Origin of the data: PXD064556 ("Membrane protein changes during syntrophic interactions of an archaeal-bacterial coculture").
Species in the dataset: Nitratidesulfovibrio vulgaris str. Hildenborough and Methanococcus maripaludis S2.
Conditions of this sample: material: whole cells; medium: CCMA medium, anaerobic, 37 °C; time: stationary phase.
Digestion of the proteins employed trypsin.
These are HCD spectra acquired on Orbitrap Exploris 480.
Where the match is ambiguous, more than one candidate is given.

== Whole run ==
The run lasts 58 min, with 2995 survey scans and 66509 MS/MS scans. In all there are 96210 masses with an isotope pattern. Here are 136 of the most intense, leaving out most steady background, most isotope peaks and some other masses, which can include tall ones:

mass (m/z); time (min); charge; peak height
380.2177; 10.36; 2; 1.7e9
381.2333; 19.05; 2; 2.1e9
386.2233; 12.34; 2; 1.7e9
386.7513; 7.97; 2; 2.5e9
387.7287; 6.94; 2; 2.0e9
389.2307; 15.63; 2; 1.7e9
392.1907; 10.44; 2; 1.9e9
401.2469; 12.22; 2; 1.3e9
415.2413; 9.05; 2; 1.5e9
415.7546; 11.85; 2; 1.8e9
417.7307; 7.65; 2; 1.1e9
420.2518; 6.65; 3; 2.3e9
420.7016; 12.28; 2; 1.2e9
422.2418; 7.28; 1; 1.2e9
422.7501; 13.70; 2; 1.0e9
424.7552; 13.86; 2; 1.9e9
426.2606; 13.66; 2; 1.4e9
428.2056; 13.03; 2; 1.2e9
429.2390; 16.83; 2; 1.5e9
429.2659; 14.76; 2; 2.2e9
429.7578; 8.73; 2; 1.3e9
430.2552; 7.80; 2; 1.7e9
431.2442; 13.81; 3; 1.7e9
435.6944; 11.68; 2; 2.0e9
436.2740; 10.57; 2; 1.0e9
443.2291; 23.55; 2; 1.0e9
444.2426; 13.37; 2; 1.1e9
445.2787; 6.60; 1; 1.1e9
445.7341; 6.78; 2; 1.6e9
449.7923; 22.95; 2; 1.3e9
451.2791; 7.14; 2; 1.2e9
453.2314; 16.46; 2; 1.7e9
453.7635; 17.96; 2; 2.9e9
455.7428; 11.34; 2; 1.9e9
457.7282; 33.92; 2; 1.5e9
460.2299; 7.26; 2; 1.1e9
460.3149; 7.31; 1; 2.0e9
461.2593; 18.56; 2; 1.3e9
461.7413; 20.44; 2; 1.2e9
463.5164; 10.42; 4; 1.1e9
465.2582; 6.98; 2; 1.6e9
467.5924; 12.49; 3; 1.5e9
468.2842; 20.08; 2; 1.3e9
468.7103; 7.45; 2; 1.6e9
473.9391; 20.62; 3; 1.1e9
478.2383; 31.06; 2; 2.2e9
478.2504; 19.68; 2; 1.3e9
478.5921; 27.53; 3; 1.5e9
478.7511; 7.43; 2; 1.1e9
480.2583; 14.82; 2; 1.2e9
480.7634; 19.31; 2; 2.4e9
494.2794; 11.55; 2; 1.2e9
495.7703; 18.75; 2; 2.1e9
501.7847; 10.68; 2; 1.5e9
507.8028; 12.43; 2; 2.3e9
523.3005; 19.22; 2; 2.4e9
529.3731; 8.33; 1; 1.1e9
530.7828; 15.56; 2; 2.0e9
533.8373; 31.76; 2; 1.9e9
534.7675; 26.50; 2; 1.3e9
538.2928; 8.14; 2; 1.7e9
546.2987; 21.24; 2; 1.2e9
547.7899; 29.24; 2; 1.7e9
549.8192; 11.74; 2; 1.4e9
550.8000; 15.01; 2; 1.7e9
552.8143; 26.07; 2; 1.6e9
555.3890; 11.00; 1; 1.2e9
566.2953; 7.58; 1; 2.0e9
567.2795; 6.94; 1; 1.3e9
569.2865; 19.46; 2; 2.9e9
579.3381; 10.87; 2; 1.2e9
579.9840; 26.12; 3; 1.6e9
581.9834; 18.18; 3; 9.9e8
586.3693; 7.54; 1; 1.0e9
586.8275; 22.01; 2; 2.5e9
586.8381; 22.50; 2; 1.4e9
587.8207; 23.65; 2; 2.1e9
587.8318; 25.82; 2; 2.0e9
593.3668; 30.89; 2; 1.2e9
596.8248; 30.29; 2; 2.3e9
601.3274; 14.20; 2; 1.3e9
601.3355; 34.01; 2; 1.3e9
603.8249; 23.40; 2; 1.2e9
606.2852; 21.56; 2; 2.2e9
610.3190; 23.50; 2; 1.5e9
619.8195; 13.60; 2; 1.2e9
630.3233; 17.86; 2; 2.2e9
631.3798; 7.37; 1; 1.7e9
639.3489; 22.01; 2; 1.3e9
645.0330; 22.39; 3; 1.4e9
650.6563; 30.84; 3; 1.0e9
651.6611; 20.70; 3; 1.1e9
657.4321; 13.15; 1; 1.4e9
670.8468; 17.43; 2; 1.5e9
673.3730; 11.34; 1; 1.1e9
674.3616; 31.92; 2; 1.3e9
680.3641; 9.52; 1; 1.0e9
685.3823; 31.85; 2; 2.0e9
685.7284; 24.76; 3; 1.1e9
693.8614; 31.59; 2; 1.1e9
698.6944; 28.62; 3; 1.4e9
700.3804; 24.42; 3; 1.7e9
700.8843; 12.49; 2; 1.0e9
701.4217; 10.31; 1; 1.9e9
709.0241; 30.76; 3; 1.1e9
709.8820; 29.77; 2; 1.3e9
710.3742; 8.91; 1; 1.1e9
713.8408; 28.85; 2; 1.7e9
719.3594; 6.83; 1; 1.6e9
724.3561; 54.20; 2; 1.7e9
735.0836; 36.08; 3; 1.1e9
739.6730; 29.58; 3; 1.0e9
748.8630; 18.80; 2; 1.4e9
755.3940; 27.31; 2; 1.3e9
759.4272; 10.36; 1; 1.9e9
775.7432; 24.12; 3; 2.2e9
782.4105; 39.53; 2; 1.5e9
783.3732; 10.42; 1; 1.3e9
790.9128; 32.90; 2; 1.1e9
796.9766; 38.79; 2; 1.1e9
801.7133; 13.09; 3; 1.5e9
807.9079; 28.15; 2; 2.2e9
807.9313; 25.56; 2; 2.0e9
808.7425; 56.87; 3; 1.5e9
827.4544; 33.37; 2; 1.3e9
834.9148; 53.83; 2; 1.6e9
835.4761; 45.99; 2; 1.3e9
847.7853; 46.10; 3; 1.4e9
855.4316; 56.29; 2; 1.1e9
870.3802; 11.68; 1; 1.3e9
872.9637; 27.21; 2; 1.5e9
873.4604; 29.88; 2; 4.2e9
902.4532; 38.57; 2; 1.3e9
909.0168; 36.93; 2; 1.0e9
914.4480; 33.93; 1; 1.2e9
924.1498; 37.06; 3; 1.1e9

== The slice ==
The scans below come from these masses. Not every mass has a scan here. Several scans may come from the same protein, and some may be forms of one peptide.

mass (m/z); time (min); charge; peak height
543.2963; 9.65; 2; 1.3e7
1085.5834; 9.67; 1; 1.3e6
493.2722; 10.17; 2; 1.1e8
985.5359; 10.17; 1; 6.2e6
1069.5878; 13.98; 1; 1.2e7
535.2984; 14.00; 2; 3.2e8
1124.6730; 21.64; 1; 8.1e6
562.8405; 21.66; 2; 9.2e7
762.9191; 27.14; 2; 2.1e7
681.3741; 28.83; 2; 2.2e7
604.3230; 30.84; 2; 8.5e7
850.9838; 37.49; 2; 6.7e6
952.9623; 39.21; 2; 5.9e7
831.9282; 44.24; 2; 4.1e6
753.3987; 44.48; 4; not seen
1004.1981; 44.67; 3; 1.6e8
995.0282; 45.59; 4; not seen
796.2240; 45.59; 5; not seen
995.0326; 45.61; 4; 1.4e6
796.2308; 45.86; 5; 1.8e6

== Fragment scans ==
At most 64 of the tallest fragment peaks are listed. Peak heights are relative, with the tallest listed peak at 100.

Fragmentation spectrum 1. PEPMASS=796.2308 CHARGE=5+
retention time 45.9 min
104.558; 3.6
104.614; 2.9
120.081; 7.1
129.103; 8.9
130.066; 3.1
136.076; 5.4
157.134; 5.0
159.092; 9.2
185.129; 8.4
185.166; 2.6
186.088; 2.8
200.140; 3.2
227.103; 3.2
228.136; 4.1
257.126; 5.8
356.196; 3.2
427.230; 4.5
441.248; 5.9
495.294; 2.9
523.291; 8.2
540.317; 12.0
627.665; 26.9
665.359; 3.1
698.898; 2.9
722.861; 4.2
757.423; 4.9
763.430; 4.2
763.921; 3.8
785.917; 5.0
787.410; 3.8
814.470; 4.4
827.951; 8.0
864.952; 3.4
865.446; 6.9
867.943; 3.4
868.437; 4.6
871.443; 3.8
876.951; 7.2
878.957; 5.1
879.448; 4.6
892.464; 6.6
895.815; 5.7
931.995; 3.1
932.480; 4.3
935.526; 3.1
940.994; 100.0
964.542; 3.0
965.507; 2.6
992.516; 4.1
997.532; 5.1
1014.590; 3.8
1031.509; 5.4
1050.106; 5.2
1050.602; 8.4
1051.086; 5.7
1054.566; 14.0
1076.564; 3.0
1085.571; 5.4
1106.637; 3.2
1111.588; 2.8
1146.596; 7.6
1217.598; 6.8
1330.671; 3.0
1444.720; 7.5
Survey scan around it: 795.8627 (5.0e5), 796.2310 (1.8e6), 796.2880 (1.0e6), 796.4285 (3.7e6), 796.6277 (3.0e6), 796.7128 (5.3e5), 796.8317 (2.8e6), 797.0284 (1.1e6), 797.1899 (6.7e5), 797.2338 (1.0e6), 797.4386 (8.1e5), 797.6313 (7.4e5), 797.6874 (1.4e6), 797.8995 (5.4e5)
Ions assigned:
y1-H2O: 129.103
immonium Y: 136.076
a2: 157.134
immonium W: 159.092
b2: 185.129
internal-AN: 186.088
internal-IN-CO: 200.140
internal-PE: 227.103
internal-IN: 228.136
internal-AAN: 257.126
internal-ANAV: 356.196
b5: 441.248
b6-NH3: 523.291
b6: 540.317
y16+++: 627.665
y17+++: 665.359
y12++: 698.898
y6: 757.423
y13++: 763.430
b15++: 785.917
y14++: 827.951
b16++: 878.957
y15++: 892.464
y16-H2O++: 931.995
y16-NH3++: 932.480
y16++: 940.994
b18++: 992.516
y17++: 997.532
y18++: 1054.566
y27+++: 1076.564
b11: 1106.637
y29+++: 1146.596
b22-H2O++: 1217.598
Ranked matches:
  LAANAVPLVEKYGDEWINIPEEELAARIDEIPRDK 0.90
Source protein: Pyridine nucleotide-disulfide oxidoreductase (DVU_3212, Q726E1, Nitratidesulfovibrio vulgaris)

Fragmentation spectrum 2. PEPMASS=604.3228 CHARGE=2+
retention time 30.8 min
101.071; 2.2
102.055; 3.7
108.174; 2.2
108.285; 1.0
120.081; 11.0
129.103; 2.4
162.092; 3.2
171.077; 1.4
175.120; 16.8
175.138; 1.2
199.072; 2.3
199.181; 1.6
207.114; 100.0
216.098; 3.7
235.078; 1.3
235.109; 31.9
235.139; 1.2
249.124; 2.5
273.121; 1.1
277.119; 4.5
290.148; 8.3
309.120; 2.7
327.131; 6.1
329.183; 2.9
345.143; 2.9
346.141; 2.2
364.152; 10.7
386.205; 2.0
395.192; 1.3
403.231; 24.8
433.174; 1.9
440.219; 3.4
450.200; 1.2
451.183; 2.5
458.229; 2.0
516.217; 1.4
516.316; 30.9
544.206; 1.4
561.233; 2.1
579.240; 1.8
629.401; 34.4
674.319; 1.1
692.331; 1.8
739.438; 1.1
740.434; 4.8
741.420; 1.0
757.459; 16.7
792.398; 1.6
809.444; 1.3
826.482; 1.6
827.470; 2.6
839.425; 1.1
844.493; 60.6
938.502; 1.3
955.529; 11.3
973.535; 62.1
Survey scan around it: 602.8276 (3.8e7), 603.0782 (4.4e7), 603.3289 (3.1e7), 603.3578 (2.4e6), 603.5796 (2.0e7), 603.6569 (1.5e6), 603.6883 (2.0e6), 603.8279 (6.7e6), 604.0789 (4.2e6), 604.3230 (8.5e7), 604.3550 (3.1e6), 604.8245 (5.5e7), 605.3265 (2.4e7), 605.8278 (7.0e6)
Ions assigned:
immonium Q: 101.071
immonium E: 102.055
immonium F: 120.081
y1: 175.120
a2: 207.114
internal-SQ: 216.098
b2: 235.109
internal-FE-CO: 249.124
y2-NH3: 273.121
internal-FE: 277.119
y2: 290.148
internal-ESQ-H2O: 327.131
internal-SQL: 329.183
internal-ESQ: 345.143
b3-H2O: 346.141
b3: 364.152
y3-NH3: 386.205
y3: 403.231
b4-H2O: 433.174
b4: 451.183
internal-ESQL: 458.229
y4: 516.316
b5-H2O: 561.233
b5: 579.240
y5: 629.401
b6-H2O: 674.319
b6: 692.331
y6-NH3: 740.434
y6: 757.459
y7-H2O: 826.482
y7-NH3: 827.470
y7: 844.493
y8-H2O: 955.529
y8: 973.535
Ranked matches:
  SFESQLILDR 0.99
Source protein: Pyridine nucleotide-disulfide oxidoreductase (DVU_3212, Q726E1, Nitratidesulfovibrio vulgaris)

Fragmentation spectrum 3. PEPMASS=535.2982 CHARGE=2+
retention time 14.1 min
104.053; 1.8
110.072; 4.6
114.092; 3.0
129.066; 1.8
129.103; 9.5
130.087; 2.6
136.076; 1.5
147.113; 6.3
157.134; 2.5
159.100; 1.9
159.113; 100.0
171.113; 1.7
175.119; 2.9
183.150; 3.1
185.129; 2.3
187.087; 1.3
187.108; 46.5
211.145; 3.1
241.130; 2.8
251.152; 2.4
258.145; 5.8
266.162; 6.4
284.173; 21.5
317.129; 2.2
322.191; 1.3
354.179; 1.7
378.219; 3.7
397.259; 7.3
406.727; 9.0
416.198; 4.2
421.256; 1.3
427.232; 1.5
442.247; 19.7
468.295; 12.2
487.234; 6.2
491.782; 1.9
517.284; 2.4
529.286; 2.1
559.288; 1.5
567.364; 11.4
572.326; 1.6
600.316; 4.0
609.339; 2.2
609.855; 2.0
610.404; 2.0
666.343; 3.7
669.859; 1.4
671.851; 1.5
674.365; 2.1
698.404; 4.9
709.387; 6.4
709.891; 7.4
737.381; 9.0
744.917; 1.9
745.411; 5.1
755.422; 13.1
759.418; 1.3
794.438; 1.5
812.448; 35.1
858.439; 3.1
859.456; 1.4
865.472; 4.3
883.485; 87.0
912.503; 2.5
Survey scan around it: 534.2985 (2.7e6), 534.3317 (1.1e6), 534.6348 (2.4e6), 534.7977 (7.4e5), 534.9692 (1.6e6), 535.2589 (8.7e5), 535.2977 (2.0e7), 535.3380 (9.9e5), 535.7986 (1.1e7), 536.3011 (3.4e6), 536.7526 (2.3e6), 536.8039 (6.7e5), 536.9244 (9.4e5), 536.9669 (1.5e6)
Ions assigned:
immonium M: 104.053
immonium H: 110.072
internal-AG: 129.066
y1-H2O: 129.103
y1-NH3: 130.087
y1: 147.113
internal-AI-CO: 157.134
a2: 159.113
internal-VA: 171.113
internal-AI: 185.129
b2: 187.108
internal-IH: 251.152
b3: 258.145
y2-H2O: 266.162
y2: 284.173
internal-AGGM: 317.129
internal-AIH: 322.191
b5-H2O: 354.179
y7++: 378.219
y3: 397.259
y8++: 406.727
internal-VAIH: 421.256
y9++: 442.247
y4: 468.295
y10++: 491.782
y5: 567.364
y6: 698.404
y7: 755.422
y8: 812.448
y9: 883.485
Ranked matches:
  SVAGGMVAIHK 0.99
Source protein: Pyridine nucleotide-disulfide oxidoreductase (DVU_3212, Q726E1, Nitratidesulfovibrio vulgaris)

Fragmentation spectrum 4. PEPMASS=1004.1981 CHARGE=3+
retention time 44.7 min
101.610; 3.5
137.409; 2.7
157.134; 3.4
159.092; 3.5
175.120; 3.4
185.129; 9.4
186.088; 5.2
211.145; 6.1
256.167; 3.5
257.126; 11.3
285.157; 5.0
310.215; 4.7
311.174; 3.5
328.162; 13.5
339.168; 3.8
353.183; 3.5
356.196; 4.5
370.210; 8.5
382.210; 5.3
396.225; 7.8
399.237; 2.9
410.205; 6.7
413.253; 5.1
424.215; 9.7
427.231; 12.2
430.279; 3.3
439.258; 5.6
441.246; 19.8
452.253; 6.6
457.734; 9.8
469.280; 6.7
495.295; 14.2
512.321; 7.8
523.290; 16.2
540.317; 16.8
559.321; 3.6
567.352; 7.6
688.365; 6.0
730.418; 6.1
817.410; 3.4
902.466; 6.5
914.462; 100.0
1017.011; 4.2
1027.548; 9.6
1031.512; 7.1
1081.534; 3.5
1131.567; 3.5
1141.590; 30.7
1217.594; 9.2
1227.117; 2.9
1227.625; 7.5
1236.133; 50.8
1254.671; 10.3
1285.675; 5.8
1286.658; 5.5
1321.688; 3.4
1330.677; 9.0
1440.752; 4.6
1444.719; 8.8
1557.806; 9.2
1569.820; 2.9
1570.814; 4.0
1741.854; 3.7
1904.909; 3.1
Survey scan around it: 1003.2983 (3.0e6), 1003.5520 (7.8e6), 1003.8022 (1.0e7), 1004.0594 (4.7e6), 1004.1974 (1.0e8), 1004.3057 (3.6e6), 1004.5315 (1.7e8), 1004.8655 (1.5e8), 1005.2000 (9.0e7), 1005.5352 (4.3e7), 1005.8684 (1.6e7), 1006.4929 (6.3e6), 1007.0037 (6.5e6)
Against scan 1, the neutral mass is about 966.55 Da lighter. Shared peaks include scan 1's b2, b5 and b6. Shifted by that mass, divided by the ion's charge: that scan's y16++ to 457.734 (y8++ here).
Ions assigned:
a2: 157.134
immonium W: 159.092
y1: 175.120
b2: 185.129
internal-AN: 186.088
internal-PL: 211.145
b3: 256.167
internal-AAN: 257.126
internal-NAV: 285.157
internal-VPL: 310.215
internal-AANA: 328.162
b4-NH3: 353.183
internal-ANAV: 356.196
b4: 370.210
internal-NAVP: 382.210
y4-NH3: 413.253
y4: 430.279
internal-PLVE: 439.258
b5: 441.246
y8++: 457.734
a6: 512.321
b6-NH3: 523.290
b6: 540.317
y5: 559.321
internal-PLVEK: 567.352
y6: 688.365
internal-PLVEKY: 730.418
y7: 817.410
y8: 914.462
y17++: 1017.011
y9: 1027.548
y18++: 1081.534
y10: 1141.590
y21-H2O++: 1227.117
y21-NH3++: 1227.625
y21++: 1236.133
y11: 1254.671
y22++: 1285.675
y12: 1440.752
b15: 1570.814
y15: 1741.854
y16: 1904.909
Ranked matches:
  LAANAVPLVEKYGDEWINIPEEELAAR 0.99
Source protein: Pyridine nucleotide-disulfide oxidoreductase (DVU_3212, Q726E1, Nitratidesulfovibrio vulgaris)

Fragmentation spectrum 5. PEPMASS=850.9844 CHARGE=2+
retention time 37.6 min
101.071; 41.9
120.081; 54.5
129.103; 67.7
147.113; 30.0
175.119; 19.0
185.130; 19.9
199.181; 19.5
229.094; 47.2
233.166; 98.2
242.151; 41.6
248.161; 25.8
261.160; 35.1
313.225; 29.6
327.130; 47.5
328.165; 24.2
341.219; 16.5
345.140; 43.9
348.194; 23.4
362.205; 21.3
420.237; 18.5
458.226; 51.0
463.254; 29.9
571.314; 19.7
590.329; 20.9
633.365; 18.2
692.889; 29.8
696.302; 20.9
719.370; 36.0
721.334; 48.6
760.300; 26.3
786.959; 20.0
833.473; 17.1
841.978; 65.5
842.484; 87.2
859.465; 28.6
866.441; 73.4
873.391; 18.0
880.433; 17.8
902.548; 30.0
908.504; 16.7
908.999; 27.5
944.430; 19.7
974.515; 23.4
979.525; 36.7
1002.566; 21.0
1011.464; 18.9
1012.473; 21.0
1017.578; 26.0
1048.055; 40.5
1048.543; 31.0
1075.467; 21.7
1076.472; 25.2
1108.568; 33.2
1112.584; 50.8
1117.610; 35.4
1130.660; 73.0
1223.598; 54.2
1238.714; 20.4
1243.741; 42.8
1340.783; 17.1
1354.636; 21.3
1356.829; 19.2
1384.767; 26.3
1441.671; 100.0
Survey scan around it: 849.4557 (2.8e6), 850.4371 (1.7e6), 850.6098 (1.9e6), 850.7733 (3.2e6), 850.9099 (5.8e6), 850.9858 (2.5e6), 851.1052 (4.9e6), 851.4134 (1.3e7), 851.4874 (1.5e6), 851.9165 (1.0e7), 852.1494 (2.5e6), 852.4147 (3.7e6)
Ions assigned:
immonium Q: 101.071
y1-H2O: 129.103
y1: 147.113
y2: 248.161
b3-H2O: 327.130
b3: 345.140
y3: 362.205
b4: 458.226
y4: 463.254
b5: 571.314
y6: 633.365
parent-H2O++: 841.978
parent-H2O++ isotope: 842.484
y8: 902.548
y9: 1017.578
y10: 1130.660
b11: 1238.714
y11: 1243.741
y12: 1356.829
Ranked matches:
  ESQLILDRLGLTNTK 0.99
Source protein: Pyridine nucleotide-disulfide oxidoreductase (DVU_3212, Q726E1, Nitratidesulfovibrio vulgaris)

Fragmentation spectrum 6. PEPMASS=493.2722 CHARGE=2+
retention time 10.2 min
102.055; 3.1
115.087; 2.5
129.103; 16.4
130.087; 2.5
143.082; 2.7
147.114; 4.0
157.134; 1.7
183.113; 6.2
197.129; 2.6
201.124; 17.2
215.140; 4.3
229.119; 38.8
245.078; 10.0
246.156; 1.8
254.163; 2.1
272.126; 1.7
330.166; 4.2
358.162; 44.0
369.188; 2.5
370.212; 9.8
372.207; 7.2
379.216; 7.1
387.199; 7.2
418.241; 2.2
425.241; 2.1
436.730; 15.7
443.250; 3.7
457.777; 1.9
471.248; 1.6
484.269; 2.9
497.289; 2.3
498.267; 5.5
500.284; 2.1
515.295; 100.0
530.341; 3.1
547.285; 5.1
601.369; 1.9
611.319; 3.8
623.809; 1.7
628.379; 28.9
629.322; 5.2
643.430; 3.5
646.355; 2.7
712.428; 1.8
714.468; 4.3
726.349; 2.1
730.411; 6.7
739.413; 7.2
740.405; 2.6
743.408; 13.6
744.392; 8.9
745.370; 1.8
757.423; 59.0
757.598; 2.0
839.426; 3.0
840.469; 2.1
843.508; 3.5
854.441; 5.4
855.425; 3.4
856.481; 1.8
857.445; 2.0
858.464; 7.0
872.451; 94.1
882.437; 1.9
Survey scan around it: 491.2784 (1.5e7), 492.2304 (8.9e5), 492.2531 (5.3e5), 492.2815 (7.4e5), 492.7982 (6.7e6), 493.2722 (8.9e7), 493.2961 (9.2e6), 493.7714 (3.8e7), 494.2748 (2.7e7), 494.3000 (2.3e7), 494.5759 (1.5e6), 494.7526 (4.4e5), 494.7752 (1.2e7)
Ions assigned:
immonium E: 102.055
y1-H2O: 129.103
y1-NH3: 130.087
y1: 147.114
a2: 201.124
b2: 229.119
internal-DE: 245.078
internal-PR: 254.163
a3: 330.166
b3: 358.162
internal-PRD: 369.188
y6-H2O++: 370.212
y6++: 379.216
y3: 418.241
y7++: 436.730
a4: 443.250
b4: 471.248
parent-H2O++: 484.269
y4-H2O: 497.289
y4-NH3: 498.267
y4: 515.295
y5: 628.379
y6-H2O: 739.413
y6: 757.423
b7: 839.426
y7-H2O: 854.441
y7-NH3: 855.425
y7: 872.451
Ranked matches:
  IDEIPRDK 0.99
Source protein: Pyridine nucleotide-disulfide oxidoreductase (DVU_3212, Q726E1, Nitratidesulfovibrio vulgaris)

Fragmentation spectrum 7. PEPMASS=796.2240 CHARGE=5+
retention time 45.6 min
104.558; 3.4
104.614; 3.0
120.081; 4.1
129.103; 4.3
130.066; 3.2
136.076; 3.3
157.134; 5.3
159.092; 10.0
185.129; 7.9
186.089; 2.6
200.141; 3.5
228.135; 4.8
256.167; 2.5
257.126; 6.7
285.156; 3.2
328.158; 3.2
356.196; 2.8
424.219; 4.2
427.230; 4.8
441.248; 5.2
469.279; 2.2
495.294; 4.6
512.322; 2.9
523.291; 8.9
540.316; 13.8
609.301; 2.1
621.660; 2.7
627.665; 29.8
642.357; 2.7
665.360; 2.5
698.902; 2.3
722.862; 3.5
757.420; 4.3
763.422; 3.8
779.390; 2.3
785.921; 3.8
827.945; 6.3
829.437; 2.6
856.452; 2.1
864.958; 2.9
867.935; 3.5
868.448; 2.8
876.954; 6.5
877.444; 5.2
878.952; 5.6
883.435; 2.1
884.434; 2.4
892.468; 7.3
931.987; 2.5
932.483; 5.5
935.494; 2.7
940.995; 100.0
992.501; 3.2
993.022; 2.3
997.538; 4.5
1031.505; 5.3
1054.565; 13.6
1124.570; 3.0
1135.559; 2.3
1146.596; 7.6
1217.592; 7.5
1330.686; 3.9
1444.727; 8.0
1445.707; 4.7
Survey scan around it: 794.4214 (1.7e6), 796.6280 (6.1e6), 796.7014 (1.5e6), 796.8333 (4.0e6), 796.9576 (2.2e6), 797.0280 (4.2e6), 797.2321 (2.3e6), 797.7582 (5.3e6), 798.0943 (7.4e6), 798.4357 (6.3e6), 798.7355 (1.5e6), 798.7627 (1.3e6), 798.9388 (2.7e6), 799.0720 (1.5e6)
Same precursor as scan 1 and at about the same time. Recurring here: scan 1's y14++, y15++, y16++, y16+++, y17++, y17+++, y18++ and y29+++.
Ions assigned:
y1-H2O: 129.103
immonium Y: 136.076
a2: 157.134
immonium W: 159.092
b2: 185.129
internal-AN: 186.089
internal-IN-CO: 200.141
internal-IN: 228.135
b3: 256.167
internal-AAN: 257.126
internal-NAV: 285.156
internal-ANAV: 356.196
b5-NH3: 424.219
b5: 441.248
a6: 512.322
b6-NH3: 523.291
b6: 540.316
y16+++: 627.665
y11++: 642.357
y17+++: 665.360
y12++: 698.902
y6: 757.420
y13++: 763.422
y14++: 827.945
b16++: 878.952
y15++: 892.468
y16-H2O++: 931.987
y16-NH3++: 932.483
b17++: 935.494
y16++: 940.995
y17++: 997.538
y18++: 1054.565
y29+++: 1146.596
Ranked matches:
  LAANAVPLVEKYGDEWINIPEEELAARIDEIPRDK 0.90
Source protein: Pyridine nucleotide-disulfide oxidoreductase (DVU_3212, Q726E1, Nitratidesulfovibrio vulgaris)

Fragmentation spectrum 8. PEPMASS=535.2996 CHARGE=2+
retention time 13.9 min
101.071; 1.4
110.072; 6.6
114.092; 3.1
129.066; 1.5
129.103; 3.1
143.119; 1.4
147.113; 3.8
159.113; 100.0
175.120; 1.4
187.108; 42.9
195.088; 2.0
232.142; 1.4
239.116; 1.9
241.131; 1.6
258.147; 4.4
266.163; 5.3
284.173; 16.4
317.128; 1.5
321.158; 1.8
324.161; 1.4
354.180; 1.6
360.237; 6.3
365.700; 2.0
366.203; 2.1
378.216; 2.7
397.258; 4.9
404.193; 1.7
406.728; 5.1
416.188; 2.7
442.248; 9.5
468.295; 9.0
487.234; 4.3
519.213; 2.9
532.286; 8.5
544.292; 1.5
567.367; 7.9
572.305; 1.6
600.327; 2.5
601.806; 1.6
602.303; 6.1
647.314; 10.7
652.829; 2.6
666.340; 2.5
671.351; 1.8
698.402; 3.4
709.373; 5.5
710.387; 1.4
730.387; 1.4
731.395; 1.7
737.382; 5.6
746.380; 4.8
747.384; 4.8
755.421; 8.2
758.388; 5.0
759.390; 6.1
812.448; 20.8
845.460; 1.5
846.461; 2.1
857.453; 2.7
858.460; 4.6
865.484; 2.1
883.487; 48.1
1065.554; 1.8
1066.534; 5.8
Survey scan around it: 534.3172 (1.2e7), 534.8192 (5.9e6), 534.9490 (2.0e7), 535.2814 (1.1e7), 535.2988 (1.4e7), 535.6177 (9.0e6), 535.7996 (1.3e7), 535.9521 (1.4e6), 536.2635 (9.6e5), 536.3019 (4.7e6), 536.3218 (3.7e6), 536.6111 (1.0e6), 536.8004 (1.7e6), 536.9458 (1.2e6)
Same precursor as scan 3 and at about the same time. Recurring here: that scan's y5, y6, y7, y7++, y8, y8++, y9 and y9++.
Ions assigned:
internal-AG-CO: 101.071
immonium H: 110.072
internal-AG: 129.066
y1-H2O: 129.103
y1: 147.113
a2: 159.113
b2: 187.108
b3: 258.147
y2-H2O: 266.163
y2: 284.173
internal-AGGM: 317.128
b5-H2O: 354.180
y7++: 378.216
y3: 397.258
y8++: 406.728
y9++: 442.248
y4: 468.295
y5: 567.367
b7: 602.303
y6: 698.402
y7: 755.421
y8: 812.448
y9: 883.487
Ranked matches:
  SVAGGMVAIHK 0.99
Source protein: Pyridine nucleotide-disulfide oxidoreductase (DVU_3212, Q726E1, Nitratidesulfovibrio vulgaris)
Probable co-eluting peptide: SVLTHGYVVDGDGRK/3 at m/z 534.95, with y3 360.237, y5 532.286, y6 647.314, y7 746.380, b7 758.388, b8 857.453

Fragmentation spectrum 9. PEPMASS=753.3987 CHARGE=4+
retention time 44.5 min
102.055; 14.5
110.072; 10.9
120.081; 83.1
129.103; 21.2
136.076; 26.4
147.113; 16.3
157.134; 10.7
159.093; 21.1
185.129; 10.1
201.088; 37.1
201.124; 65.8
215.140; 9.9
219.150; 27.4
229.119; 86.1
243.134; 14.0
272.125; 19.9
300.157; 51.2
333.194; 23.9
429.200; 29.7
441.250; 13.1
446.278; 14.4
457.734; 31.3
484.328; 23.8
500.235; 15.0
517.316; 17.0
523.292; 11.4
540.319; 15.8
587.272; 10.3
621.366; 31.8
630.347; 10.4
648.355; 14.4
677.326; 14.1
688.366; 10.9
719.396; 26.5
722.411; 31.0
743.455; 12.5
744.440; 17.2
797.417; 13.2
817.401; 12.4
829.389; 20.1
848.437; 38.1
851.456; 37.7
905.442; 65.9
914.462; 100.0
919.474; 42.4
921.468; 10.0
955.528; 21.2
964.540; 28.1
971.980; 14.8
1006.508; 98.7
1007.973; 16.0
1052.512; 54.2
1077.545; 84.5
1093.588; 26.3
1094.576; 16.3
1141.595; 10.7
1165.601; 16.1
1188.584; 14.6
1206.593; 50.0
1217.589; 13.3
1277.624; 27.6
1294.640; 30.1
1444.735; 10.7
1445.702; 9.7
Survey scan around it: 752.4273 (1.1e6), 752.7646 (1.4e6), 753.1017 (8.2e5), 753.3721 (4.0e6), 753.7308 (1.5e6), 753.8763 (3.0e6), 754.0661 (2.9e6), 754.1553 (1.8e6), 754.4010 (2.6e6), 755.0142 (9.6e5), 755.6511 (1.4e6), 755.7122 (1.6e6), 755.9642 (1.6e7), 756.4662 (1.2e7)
Same neutral mass as scan 4, at another charge and at about the same time. The peaks in common include that scan's b2, b5, b6, y6, y7, y8, y8++ and y10.
Ions assigned:
immonium E: 102.055
immonium Y: 136.076
a2: 157.134
immonium W: 159.093
b2: 185.129
b5: 441.250
y8++: 457.734
b6-NH3: 523.292
b6: 540.319
y6: 688.366
y7: 817.401
y8: 914.462
y10: 1141.595
Ranked matches:
  LAANAVPLVEKYGDEWINIPEEELAAR 0.90
Source protein: Pyridine nucleotide-disulfide oxidoreductase (DVU_3212, Q726E1, Nitratidesulfovibrio vulgaris)
Probable co-eluting peptide: DLAEASAEAMALWK/2 at m/z 753.37, with y1 147.113, b2 229.119, b3 300.157, y2 333.194, b4 429.200, y3 446.278, b5 500.235, y4 517.316, b6 587.272, y5 648.355, y6 719.396, y7 848.437, y8 919.474, y9 1006.508, y10 1077.545, y11 1206.593, y12 1277.624

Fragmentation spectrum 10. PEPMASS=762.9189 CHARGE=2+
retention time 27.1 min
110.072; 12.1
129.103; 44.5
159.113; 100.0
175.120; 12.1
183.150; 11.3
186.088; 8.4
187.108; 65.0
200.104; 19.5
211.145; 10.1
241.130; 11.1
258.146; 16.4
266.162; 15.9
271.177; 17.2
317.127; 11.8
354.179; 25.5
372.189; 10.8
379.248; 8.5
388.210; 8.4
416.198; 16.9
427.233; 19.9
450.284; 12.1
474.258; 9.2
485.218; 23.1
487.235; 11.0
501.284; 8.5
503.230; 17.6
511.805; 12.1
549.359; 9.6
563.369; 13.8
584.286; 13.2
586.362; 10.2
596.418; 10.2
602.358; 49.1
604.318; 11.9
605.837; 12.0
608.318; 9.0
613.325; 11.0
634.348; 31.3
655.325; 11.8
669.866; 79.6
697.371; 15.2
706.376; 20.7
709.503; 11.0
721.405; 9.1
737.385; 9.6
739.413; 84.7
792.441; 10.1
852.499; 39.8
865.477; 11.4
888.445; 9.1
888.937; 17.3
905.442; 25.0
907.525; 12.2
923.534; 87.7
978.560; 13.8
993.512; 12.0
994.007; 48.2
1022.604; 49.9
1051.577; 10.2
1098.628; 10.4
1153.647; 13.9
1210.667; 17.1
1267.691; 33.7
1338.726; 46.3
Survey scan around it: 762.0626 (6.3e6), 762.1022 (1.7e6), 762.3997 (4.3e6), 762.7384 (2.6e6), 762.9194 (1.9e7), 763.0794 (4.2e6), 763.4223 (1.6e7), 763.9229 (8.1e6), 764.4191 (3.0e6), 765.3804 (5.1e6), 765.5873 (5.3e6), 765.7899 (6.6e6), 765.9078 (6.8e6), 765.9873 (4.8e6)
Against scan 8, the neutral mass is about 455.24 Da heavier. The peaks in common include that scan's b2 and b3. Shifted by that mass: scan 8's y1 to 602.358 (y6 here), y2 to 739.413 (y7 here), y3 to 852.499 (y8 here), y4 to 923.534 (y9 here), y5 to 1022.604 (y10 here).
Ions assigned:
immonium H: 110.072
a2: 159.113
internal-AGG: 186.088
b2: 187.108
b3: 258.146
internal-HK: 266.162
internal-AGGM: 317.127
b5-H2O: 354.179
b5: 372.189
internal-IHK: 379.248
internal-AIHK: 450.284
y5: 474.258
b6-H2O: 485.218
b6: 503.230
y10++: 511.805
b7-H2O: 584.286
y6: 602.358
y12++: 605.837
y13++: 634.348
b8-H2O: 655.325
y14++: 669.866
b15++: 697.371
y7-H2O: 721.405
y7: 739.413
y8: 852.499
y9: 923.534
y10: 1022.604
b11: 1051.577
y11: 1153.647
y12: 1210.667
y13: 1267.691
y14: 1338.726
Ranked matches:
  SVAGGMVAIHKIGGDI 0.99
Source protein: Pyridine nucleotide-disulfide oxidoreductase (DVU_3212, Q726E1, Nitratidesulfovibrio vulgaris)
Probable co-eluting peptide: KAAVILISDGEANVGM[+15.9949]DPVTAAK/3 at m/z 762.74, with b3 271.177, y6 586.362, b6 596.418, b7 709.503, y9 905.442

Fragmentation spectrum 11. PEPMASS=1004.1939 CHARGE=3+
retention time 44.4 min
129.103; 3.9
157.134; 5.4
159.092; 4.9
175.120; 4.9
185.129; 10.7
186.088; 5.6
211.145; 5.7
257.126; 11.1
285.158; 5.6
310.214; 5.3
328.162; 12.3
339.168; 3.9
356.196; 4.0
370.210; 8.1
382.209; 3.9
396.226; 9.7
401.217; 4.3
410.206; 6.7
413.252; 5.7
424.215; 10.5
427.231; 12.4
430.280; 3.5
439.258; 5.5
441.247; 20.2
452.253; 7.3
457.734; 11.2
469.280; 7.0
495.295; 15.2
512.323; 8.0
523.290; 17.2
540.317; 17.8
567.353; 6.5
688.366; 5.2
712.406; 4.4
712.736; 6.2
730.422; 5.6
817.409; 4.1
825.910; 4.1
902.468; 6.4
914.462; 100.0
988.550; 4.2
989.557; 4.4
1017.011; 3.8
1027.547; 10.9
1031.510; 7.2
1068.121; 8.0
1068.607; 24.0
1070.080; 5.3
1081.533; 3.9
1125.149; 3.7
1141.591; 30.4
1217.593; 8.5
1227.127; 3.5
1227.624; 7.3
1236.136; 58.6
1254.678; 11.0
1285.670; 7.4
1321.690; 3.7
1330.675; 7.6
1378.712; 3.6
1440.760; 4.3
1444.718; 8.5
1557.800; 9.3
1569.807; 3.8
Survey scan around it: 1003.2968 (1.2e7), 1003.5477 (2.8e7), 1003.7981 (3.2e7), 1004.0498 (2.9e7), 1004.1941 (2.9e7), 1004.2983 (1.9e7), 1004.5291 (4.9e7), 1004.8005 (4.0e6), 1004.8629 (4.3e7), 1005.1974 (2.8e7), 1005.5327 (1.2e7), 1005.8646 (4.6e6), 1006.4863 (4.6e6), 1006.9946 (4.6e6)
The same neutral mass as scan 9, at another charge and at about the same time. The peaks in common include scan 9's b2, b5, b6, y6, y7, y8, y8++ and y10.
Ions assigned:
a2: 157.134
immonium W: 159.092
y1: 175.120
b2: 185.129
internal-AN: 186.088
internal-PL: 211.145
internal-AAN: 257.126
internal-NAV: 285.158
internal-VPL: 310.214
internal-AANA: 328.162
internal-ANAV: 356.196
b4: 370.210
internal-NAVP: 382.209
y4-NH3: 413.252
y4: 430.280
internal-PLVE: 439.258
b5: 441.247
y8++: 457.734
a6: 512.323
b6-NH3: 523.290
b6: 540.317
internal-PLVEK: 567.353
y6: 688.366
internal-PLVEKY: 730.422
y7: 817.409
y8: 914.462
y17++: 1017.011
y9: 1027.547
y18++: 1081.533
y10: 1141.591
y21-H2O++: 1227.127
y21-NH3++: 1227.624
y21++: 1236.136
y11: 1254.678
y22++: 1285.670
y12: 1440.760
y13: 1569.807
Ranked matches:
  LAANAVPLVEKYGDEWINIPEEELAAR 0.99
Source protein: Pyridine nucleotide-disulfide oxidoreductase (DVU_3212, Q726E1, Nitratidesulfovibrio vulgaris)

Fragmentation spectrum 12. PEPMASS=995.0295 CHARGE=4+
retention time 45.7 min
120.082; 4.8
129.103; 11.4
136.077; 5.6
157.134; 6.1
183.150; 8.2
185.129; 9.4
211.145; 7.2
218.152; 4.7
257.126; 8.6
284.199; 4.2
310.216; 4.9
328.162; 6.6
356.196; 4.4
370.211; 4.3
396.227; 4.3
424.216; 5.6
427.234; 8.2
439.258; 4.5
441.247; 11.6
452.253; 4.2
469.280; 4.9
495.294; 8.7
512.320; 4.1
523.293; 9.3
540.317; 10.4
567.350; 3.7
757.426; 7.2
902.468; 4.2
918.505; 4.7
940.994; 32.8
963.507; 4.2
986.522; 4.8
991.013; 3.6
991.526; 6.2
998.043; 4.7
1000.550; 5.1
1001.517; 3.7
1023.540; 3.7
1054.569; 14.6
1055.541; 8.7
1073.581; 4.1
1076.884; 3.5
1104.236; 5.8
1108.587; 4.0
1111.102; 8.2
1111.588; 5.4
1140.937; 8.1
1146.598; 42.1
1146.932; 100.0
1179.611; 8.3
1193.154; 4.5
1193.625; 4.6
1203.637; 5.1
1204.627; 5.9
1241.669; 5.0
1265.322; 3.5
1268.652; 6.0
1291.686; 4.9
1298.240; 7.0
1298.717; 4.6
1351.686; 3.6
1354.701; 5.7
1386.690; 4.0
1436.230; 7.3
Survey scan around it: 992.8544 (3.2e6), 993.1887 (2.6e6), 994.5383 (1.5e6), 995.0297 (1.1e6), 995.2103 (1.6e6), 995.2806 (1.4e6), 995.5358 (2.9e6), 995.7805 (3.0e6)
Same neutral mass as scan 7, in a different charge state and at about the same time. Shared peaks include scan 7's b2, b5, b6, y6, y16++, y18++ and y29+++.
Ions assigned:
y1-H2O: 129.103
immonium Y: 136.077
a2: 157.134
b2: 185.129
internal-AAN: 257.126
internal-VPL: 310.216
internal-AANA: 328.162
internal-ANAV: 356.196
b4: 370.211
b5-NH3: 424.216
internal-PLVE: 439.258
b5: 441.247
a6: 512.320
b6-NH3: 523.293
b6: 540.317
internal-PLVEK: 567.350
y6: 757.426
y16++: 940.994
y18++: 1054.569
y19++: 1111.102
y29+++: 1146.598
y29+++ isotope: 1146.932
y30+++: 1179.611
y21++: 1268.652
y23++: 1354.701
y24++: 1436.230
Ranked matches:
  LAANAVPLVEKYGDEWINIPEEELAARIDEIPRDK 0.90
Source protein: Pyridine nucleotide-disulfide oxidoreductase (DVU_3212, Q726E1, Nitratidesulfovibrio vulgaris)

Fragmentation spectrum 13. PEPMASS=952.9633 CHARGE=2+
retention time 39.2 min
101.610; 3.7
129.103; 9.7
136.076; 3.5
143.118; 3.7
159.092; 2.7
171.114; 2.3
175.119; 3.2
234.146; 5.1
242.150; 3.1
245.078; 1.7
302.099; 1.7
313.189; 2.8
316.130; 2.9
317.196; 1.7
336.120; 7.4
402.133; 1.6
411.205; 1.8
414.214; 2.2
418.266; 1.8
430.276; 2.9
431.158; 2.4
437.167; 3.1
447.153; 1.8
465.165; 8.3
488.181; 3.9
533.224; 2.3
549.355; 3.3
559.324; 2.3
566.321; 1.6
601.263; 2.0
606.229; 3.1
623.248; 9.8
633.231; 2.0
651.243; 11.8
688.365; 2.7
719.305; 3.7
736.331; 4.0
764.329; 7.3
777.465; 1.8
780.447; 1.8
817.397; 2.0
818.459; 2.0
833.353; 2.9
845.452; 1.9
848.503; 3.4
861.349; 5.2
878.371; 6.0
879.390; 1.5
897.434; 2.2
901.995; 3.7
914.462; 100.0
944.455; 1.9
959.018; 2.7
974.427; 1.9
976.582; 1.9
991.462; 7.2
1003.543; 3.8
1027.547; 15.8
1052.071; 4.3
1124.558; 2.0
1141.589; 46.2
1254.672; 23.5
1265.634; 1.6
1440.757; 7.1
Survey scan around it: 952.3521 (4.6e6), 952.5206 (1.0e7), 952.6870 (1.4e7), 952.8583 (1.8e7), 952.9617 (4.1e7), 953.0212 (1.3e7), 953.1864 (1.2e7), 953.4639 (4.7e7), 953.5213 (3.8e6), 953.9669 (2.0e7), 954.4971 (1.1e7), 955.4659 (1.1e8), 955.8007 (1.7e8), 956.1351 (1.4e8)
Compared with scan 11, the neutral mass is about 1105.65 Da lighter. Shared peaks include scan 11's y1, y4, y6, y8, y9, y10, y11 and y12.
Ions assigned:
immonium Y: 136.076
immonium W: 159.092
y1: 175.119
internal-DE: 245.078
internal-GDE: 302.099
internal-EW: 316.130
y3: 317.196
b3: 336.120
internal-WIN: 414.214
y4: 430.276
internal-DEW: 431.158
a4: 437.167
b4-H2O: 447.153
b4: 465.165
internal-GDEW: 488.181
y5: 559.324
a5: 623.248
b5-H2O: 633.231
b5: 651.243
y6: 688.365
a6: 736.331
b6: 764.329
b7-NH3: 861.349
b7: 878.371
y8-NH3: 897.434
y8: 914.462
parent-NH3++: 944.455
b8-NH3: 974.427
b8: 991.462
y9: 1027.547
y10-NH3: 1124.558
y10: 1141.589
y11: 1254.672
y12: 1440.757
Ranked matches:
  YGDEWINIPEEELAAR 0.99
Source protein: Pyridine nucleotide-disulfide oxidoreductase (DVU_3212, Q726E1, Nitratidesulfovibrio vulgaris)

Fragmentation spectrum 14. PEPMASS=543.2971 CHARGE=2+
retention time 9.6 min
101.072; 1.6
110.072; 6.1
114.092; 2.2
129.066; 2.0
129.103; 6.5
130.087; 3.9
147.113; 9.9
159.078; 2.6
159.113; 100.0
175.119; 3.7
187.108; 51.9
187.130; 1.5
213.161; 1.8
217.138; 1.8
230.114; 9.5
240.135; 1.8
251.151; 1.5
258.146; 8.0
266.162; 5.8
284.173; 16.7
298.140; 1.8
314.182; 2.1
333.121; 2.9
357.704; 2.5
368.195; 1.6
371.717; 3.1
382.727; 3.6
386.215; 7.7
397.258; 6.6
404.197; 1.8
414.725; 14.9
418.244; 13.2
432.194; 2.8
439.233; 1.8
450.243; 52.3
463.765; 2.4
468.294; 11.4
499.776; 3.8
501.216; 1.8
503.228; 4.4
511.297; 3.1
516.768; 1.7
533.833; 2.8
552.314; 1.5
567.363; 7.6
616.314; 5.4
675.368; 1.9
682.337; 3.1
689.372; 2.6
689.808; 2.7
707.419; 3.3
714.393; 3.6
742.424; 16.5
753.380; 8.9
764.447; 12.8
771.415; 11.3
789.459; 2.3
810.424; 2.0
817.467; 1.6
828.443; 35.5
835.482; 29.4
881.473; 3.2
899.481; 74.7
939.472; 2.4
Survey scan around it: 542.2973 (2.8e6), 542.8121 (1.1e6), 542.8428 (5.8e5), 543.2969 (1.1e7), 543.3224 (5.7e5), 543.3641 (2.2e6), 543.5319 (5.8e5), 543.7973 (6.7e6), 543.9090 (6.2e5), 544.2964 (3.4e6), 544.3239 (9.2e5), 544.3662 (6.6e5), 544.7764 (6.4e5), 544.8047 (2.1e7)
Against scan 8, the neutral mass is about 15.99 Da heavier. Recurring here: scan 8's b2, b3, y1, y2, y3, y4 and y5. Moved by the same mass, divided by the ion's charge: scan 8's y6 to 714.393, y7 to 771.415, y7++ to 386.215, y8 to 828.443, y8++ to 414.725.
Ions assigned:
internal-AG-CO: 101.072
immonium H: 110.072
internal-AG: 129.066
y1-H2O: 129.103
y1-NH3: 130.087
y1: 147.113
a2: 159.113
b2: 187.108
b3-H2O: 240.135
internal-IH: 251.151
b3: 258.146
y2-H2O: 266.162
y2: 284.173
y6++: 357.704
y8-CH4SO++: 382.727
y7++: 386.215
y3: 397.258
y8++: 414.725
y9-CH4SO++: 418.244
y9++: 450.243
y4: 468.294
y10++: 499.776
b6-H2O: 501.216
parent-CH4SO++: 511.297
y5: 567.363
y7-CH4SO: 707.419
y6: 714.393
y8-CH4SO: 764.447
y7: 771.415
y8: 828.443
y9-CH4SO: 835.482
y9: 899.481
b10: 939.472
Ranked matches:
  SVAGGM[+15.9949]VAIHK 0.99
Source protein: Pyridine nucleotide-disulfide oxidoreductase (DVU_3212, Q726E1, Nitratidesulfovibrio vulgaris)

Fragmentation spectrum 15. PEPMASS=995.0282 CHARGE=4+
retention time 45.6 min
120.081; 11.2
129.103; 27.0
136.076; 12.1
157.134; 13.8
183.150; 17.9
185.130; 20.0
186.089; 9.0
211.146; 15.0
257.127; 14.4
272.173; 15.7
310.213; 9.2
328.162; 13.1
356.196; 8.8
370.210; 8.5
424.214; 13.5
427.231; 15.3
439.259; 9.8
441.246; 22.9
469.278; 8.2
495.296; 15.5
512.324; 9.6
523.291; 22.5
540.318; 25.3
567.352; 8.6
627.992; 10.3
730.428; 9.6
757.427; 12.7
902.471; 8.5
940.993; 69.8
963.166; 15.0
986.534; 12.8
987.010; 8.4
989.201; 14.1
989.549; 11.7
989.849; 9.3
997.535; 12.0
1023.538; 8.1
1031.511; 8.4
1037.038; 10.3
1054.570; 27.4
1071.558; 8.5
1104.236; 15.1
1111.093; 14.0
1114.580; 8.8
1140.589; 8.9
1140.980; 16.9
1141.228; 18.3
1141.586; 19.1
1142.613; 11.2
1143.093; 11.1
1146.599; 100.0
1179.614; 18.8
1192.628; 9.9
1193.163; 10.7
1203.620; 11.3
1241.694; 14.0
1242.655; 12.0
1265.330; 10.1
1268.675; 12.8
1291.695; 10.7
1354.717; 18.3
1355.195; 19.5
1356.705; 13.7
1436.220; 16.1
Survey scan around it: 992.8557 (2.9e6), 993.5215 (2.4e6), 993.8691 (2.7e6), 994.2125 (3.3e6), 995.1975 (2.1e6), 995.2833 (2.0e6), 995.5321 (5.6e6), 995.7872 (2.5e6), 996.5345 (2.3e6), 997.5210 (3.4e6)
The same neutral mass as scan 7, in a different charge state and at about the same time. The peaks in common include that scan's b2, b5, b6, y6, y16++, y17++, y18++ and y29+++.
Ions assigned:
y1-H2O: 129.103
immonium Y: 136.076
a2: 157.134
internal-PL-CO: 183.150
b2: 185.130
internal-AN: 186.089
internal-PL: 211.146
internal-AAN: 257.127
internal-VPL: 310.213
internal-AANA: 328.162
internal-ANAV: 356.196
b4: 370.210
internal-PLVE: 439.259
b5: 441.246
a6: 512.324
b6-NH3: 523.291
b6: 540.318
internal-PLVEK: 567.352
y6: 757.427
y16++: 940.993
y17++: 997.535
y18++: 1054.570
y19++: 1111.093
y29+++: 1146.599
y30+++: 1179.614
y21++: 1268.675
y24++: 1436.220
Ranked matches:
  LAANAVPLVEKYGDEWINIPEEELAARIDEIPRDK 0.90
Source protein: Pyridine nucleotide-disulfide oxidoreductase (DVU_3212, Q726E1, Nitratidesulfovibrio vulgaris)

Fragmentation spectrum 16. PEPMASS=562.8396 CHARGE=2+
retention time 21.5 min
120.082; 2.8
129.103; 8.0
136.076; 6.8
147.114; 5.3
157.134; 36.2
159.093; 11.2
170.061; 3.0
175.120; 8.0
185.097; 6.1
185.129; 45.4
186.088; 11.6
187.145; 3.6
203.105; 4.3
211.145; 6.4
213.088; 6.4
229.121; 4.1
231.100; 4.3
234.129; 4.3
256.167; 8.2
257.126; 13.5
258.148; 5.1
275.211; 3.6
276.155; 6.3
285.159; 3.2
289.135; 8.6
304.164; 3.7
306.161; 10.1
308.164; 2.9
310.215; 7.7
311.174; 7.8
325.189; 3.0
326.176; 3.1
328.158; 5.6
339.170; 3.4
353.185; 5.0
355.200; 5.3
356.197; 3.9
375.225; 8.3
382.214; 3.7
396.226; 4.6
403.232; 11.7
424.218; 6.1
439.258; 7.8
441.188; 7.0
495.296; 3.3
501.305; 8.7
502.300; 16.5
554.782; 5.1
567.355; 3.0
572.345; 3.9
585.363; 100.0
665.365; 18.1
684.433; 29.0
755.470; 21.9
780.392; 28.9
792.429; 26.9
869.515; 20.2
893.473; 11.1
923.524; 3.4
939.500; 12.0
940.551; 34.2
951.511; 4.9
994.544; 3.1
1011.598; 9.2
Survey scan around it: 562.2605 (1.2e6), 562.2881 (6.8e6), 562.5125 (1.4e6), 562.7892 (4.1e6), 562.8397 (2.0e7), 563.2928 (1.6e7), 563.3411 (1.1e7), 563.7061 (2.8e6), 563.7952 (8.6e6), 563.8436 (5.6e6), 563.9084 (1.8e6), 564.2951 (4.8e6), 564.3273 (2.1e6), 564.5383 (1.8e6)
Ions assigned:
y1-H2O: 129.103
y1: 147.114
a2: 157.134
b2: 185.129
internal-AN: 186.088
internal-PL: 211.145
internal-VE: 229.121
b3: 256.167
internal-AAN: 257.126
y2-H2O: 258.148
y2: 276.155
internal-NAV: 285.159
internal-VPL: 310.215
b4-NH3: 353.185
internal-ANAV: 356.197
y3: 375.225
internal-NAVP: 382.214
b5-NH3: 424.218
internal-PLVE: 439.258
y5-H2O: 567.355
y5: 585.363
y6: 684.433
y7: 755.470
y8: 869.515
y9-NH3: 923.524
y9: 940.551
y10: 1011.598
Ranked matches:
  LAANAVPLVEK 0.99
Source protein: Pyridine nucleotide-disulfide oxidoreductase (DVU_3212, Q726E1, Nitratidesulfovibrio vulgaris)
Probable co-eluting peptide: ETIDYVVER/2 at m/z 562.29, with y1 175.120, b2 231.100, y2 304.164, y3 403.232, y4 502.300, y5 665.365, y6 780.392, y7 893.473

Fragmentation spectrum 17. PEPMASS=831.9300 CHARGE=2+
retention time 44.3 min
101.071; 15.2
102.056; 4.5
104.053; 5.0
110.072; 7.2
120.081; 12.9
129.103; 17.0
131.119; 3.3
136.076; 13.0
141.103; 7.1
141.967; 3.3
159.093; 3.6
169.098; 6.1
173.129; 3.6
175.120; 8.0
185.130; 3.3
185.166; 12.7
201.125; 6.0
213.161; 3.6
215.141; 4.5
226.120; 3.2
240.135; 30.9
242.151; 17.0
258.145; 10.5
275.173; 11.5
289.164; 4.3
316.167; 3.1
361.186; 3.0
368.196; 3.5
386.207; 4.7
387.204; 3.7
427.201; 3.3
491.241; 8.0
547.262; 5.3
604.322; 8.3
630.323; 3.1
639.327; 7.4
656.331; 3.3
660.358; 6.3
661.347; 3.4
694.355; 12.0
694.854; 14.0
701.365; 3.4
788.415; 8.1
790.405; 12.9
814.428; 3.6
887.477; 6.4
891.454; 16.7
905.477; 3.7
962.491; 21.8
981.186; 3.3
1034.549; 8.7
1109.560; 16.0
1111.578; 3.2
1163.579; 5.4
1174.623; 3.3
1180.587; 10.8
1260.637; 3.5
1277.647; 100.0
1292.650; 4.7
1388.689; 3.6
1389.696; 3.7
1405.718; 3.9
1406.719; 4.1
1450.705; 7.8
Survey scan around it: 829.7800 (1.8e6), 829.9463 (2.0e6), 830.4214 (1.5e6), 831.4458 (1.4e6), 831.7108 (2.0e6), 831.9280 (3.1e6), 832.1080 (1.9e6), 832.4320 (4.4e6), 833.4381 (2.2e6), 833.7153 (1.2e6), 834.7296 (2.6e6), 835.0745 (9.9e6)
Ions assigned:
immonium Q: 101.071
immonium E: 102.056
immonium F: 120.081
immonium W: 159.093
y1: 175.120
a2: 185.166
b2: 213.161
y3: 361.186
y4: 547.262
y5: 660.358
y6: 788.415
y7: 887.477
y8: 1034.549
y9: 1163.579
y10: 1292.650
y12: 1450.705
Ranked matches:
  LVGTEEFVQLWEGR 0.99
Source protein: Pyridine nucleotide-disulfide oxidoreductase (DVU_3212, Q726E1, Nitratidesulfovibrio vulgaris)

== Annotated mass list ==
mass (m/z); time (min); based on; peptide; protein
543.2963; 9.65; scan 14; SVAGGM[+15.9949]VAIHK; Pyridine nucleotide-disulfide oxidoreductase (Q726E1)
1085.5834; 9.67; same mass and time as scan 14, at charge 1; SVAGGM[+15.9949]VAIHK; Pyridine nucleotide-disulfide oxidoreductase (Q726E1)
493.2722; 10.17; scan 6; IDEIPRDK; Pyridine nucleotide-disulfide oxidoreductase (Q726E1)
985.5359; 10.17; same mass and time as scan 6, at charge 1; IDEIPRDK; Pyridine nucleotide-disulfide oxidoreductase (Q726E1)
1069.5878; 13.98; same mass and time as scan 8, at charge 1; SVAGGMVAIHK; Pyridine nucleotide-disulfide oxidoreductase (Q726E1)
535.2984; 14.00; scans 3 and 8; SVAGGMVAIHK; Pyridine nucleotide-disulfide oxidoreductase (Q726E1)
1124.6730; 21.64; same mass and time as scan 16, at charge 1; LAANAVPLVEK; Pyridine nucleotide-disulfide oxidoreductase (Q726E1)
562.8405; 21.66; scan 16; LAANAVPLVEK; Pyridine nucleotide-disulfide oxidoreductase (Q726E1)
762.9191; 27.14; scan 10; SVAGGMVAIHKIGGDI; Pyridine nucleotide-disulfide oxidoreductase (Q726E1)
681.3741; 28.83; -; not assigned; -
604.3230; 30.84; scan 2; SFESQLILDR; Pyridine nucleotide-disulfide oxidoreductase (Q726E1)
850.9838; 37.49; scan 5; ESQLILDRLGLTNTK; Pyridine nucleotide-disulfide oxidoreductase (Q726E1)
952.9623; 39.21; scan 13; YGDEWINIPEEELAAR; Pyridine nucleotide-disulfide oxidoreductase (Q726E1)
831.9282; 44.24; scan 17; LVGTEEFVQLWEGR; Pyridine nucleotide-disulfide oxidoreductase (Q726E1)
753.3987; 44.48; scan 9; LAANAVPLVEKYGDEWINIPEEELAAR; Pyridine nucleotide-disulfide oxidoreductase (Q726E1)
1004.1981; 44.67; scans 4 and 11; LAANAVPLVEKYGDEWINIPEEELAAR; Pyridine nucleotide-disulfide oxidoreductase (Q726E1)
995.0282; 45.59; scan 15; LAANAVPLVEKYGDEWINIPEEELAARIDEIPRDK; Pyridine nucleotide-disulfide oxidoreductase (Q726E1)
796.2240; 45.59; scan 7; LAANAVPLVEKYGDEWINIPEEELAARIDEIPRDK; Pyridine nucleotide-disulfide oxidoreductase (Q726E1)
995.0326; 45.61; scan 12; LAANAVPLVEKYGDEWINIPEEELAARIDEIPRDK; Pyridine nucleotide-disulfide oxidoreductase (Q726E1)
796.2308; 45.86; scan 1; LAANAVPLVEKYGDEWINIPEEELAARIDEIPRDK; Pyridine nucleotide-disulfide oxidoreductase (Q726E1)

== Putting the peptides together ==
- Scans 1, 2, 3, 4, 5, 6, 7, 8, 9, 10, 11, 12, 13, 14, 15, 16 and 17: 10 peptides of Pyridine nucleotide-disulfide oxidoreductase (DVU_3212, Q726E1, Nitratidesulfovibrio vulgaris). These scans cover residues 466-479, 491-525 and 537-569 of its 569 residues.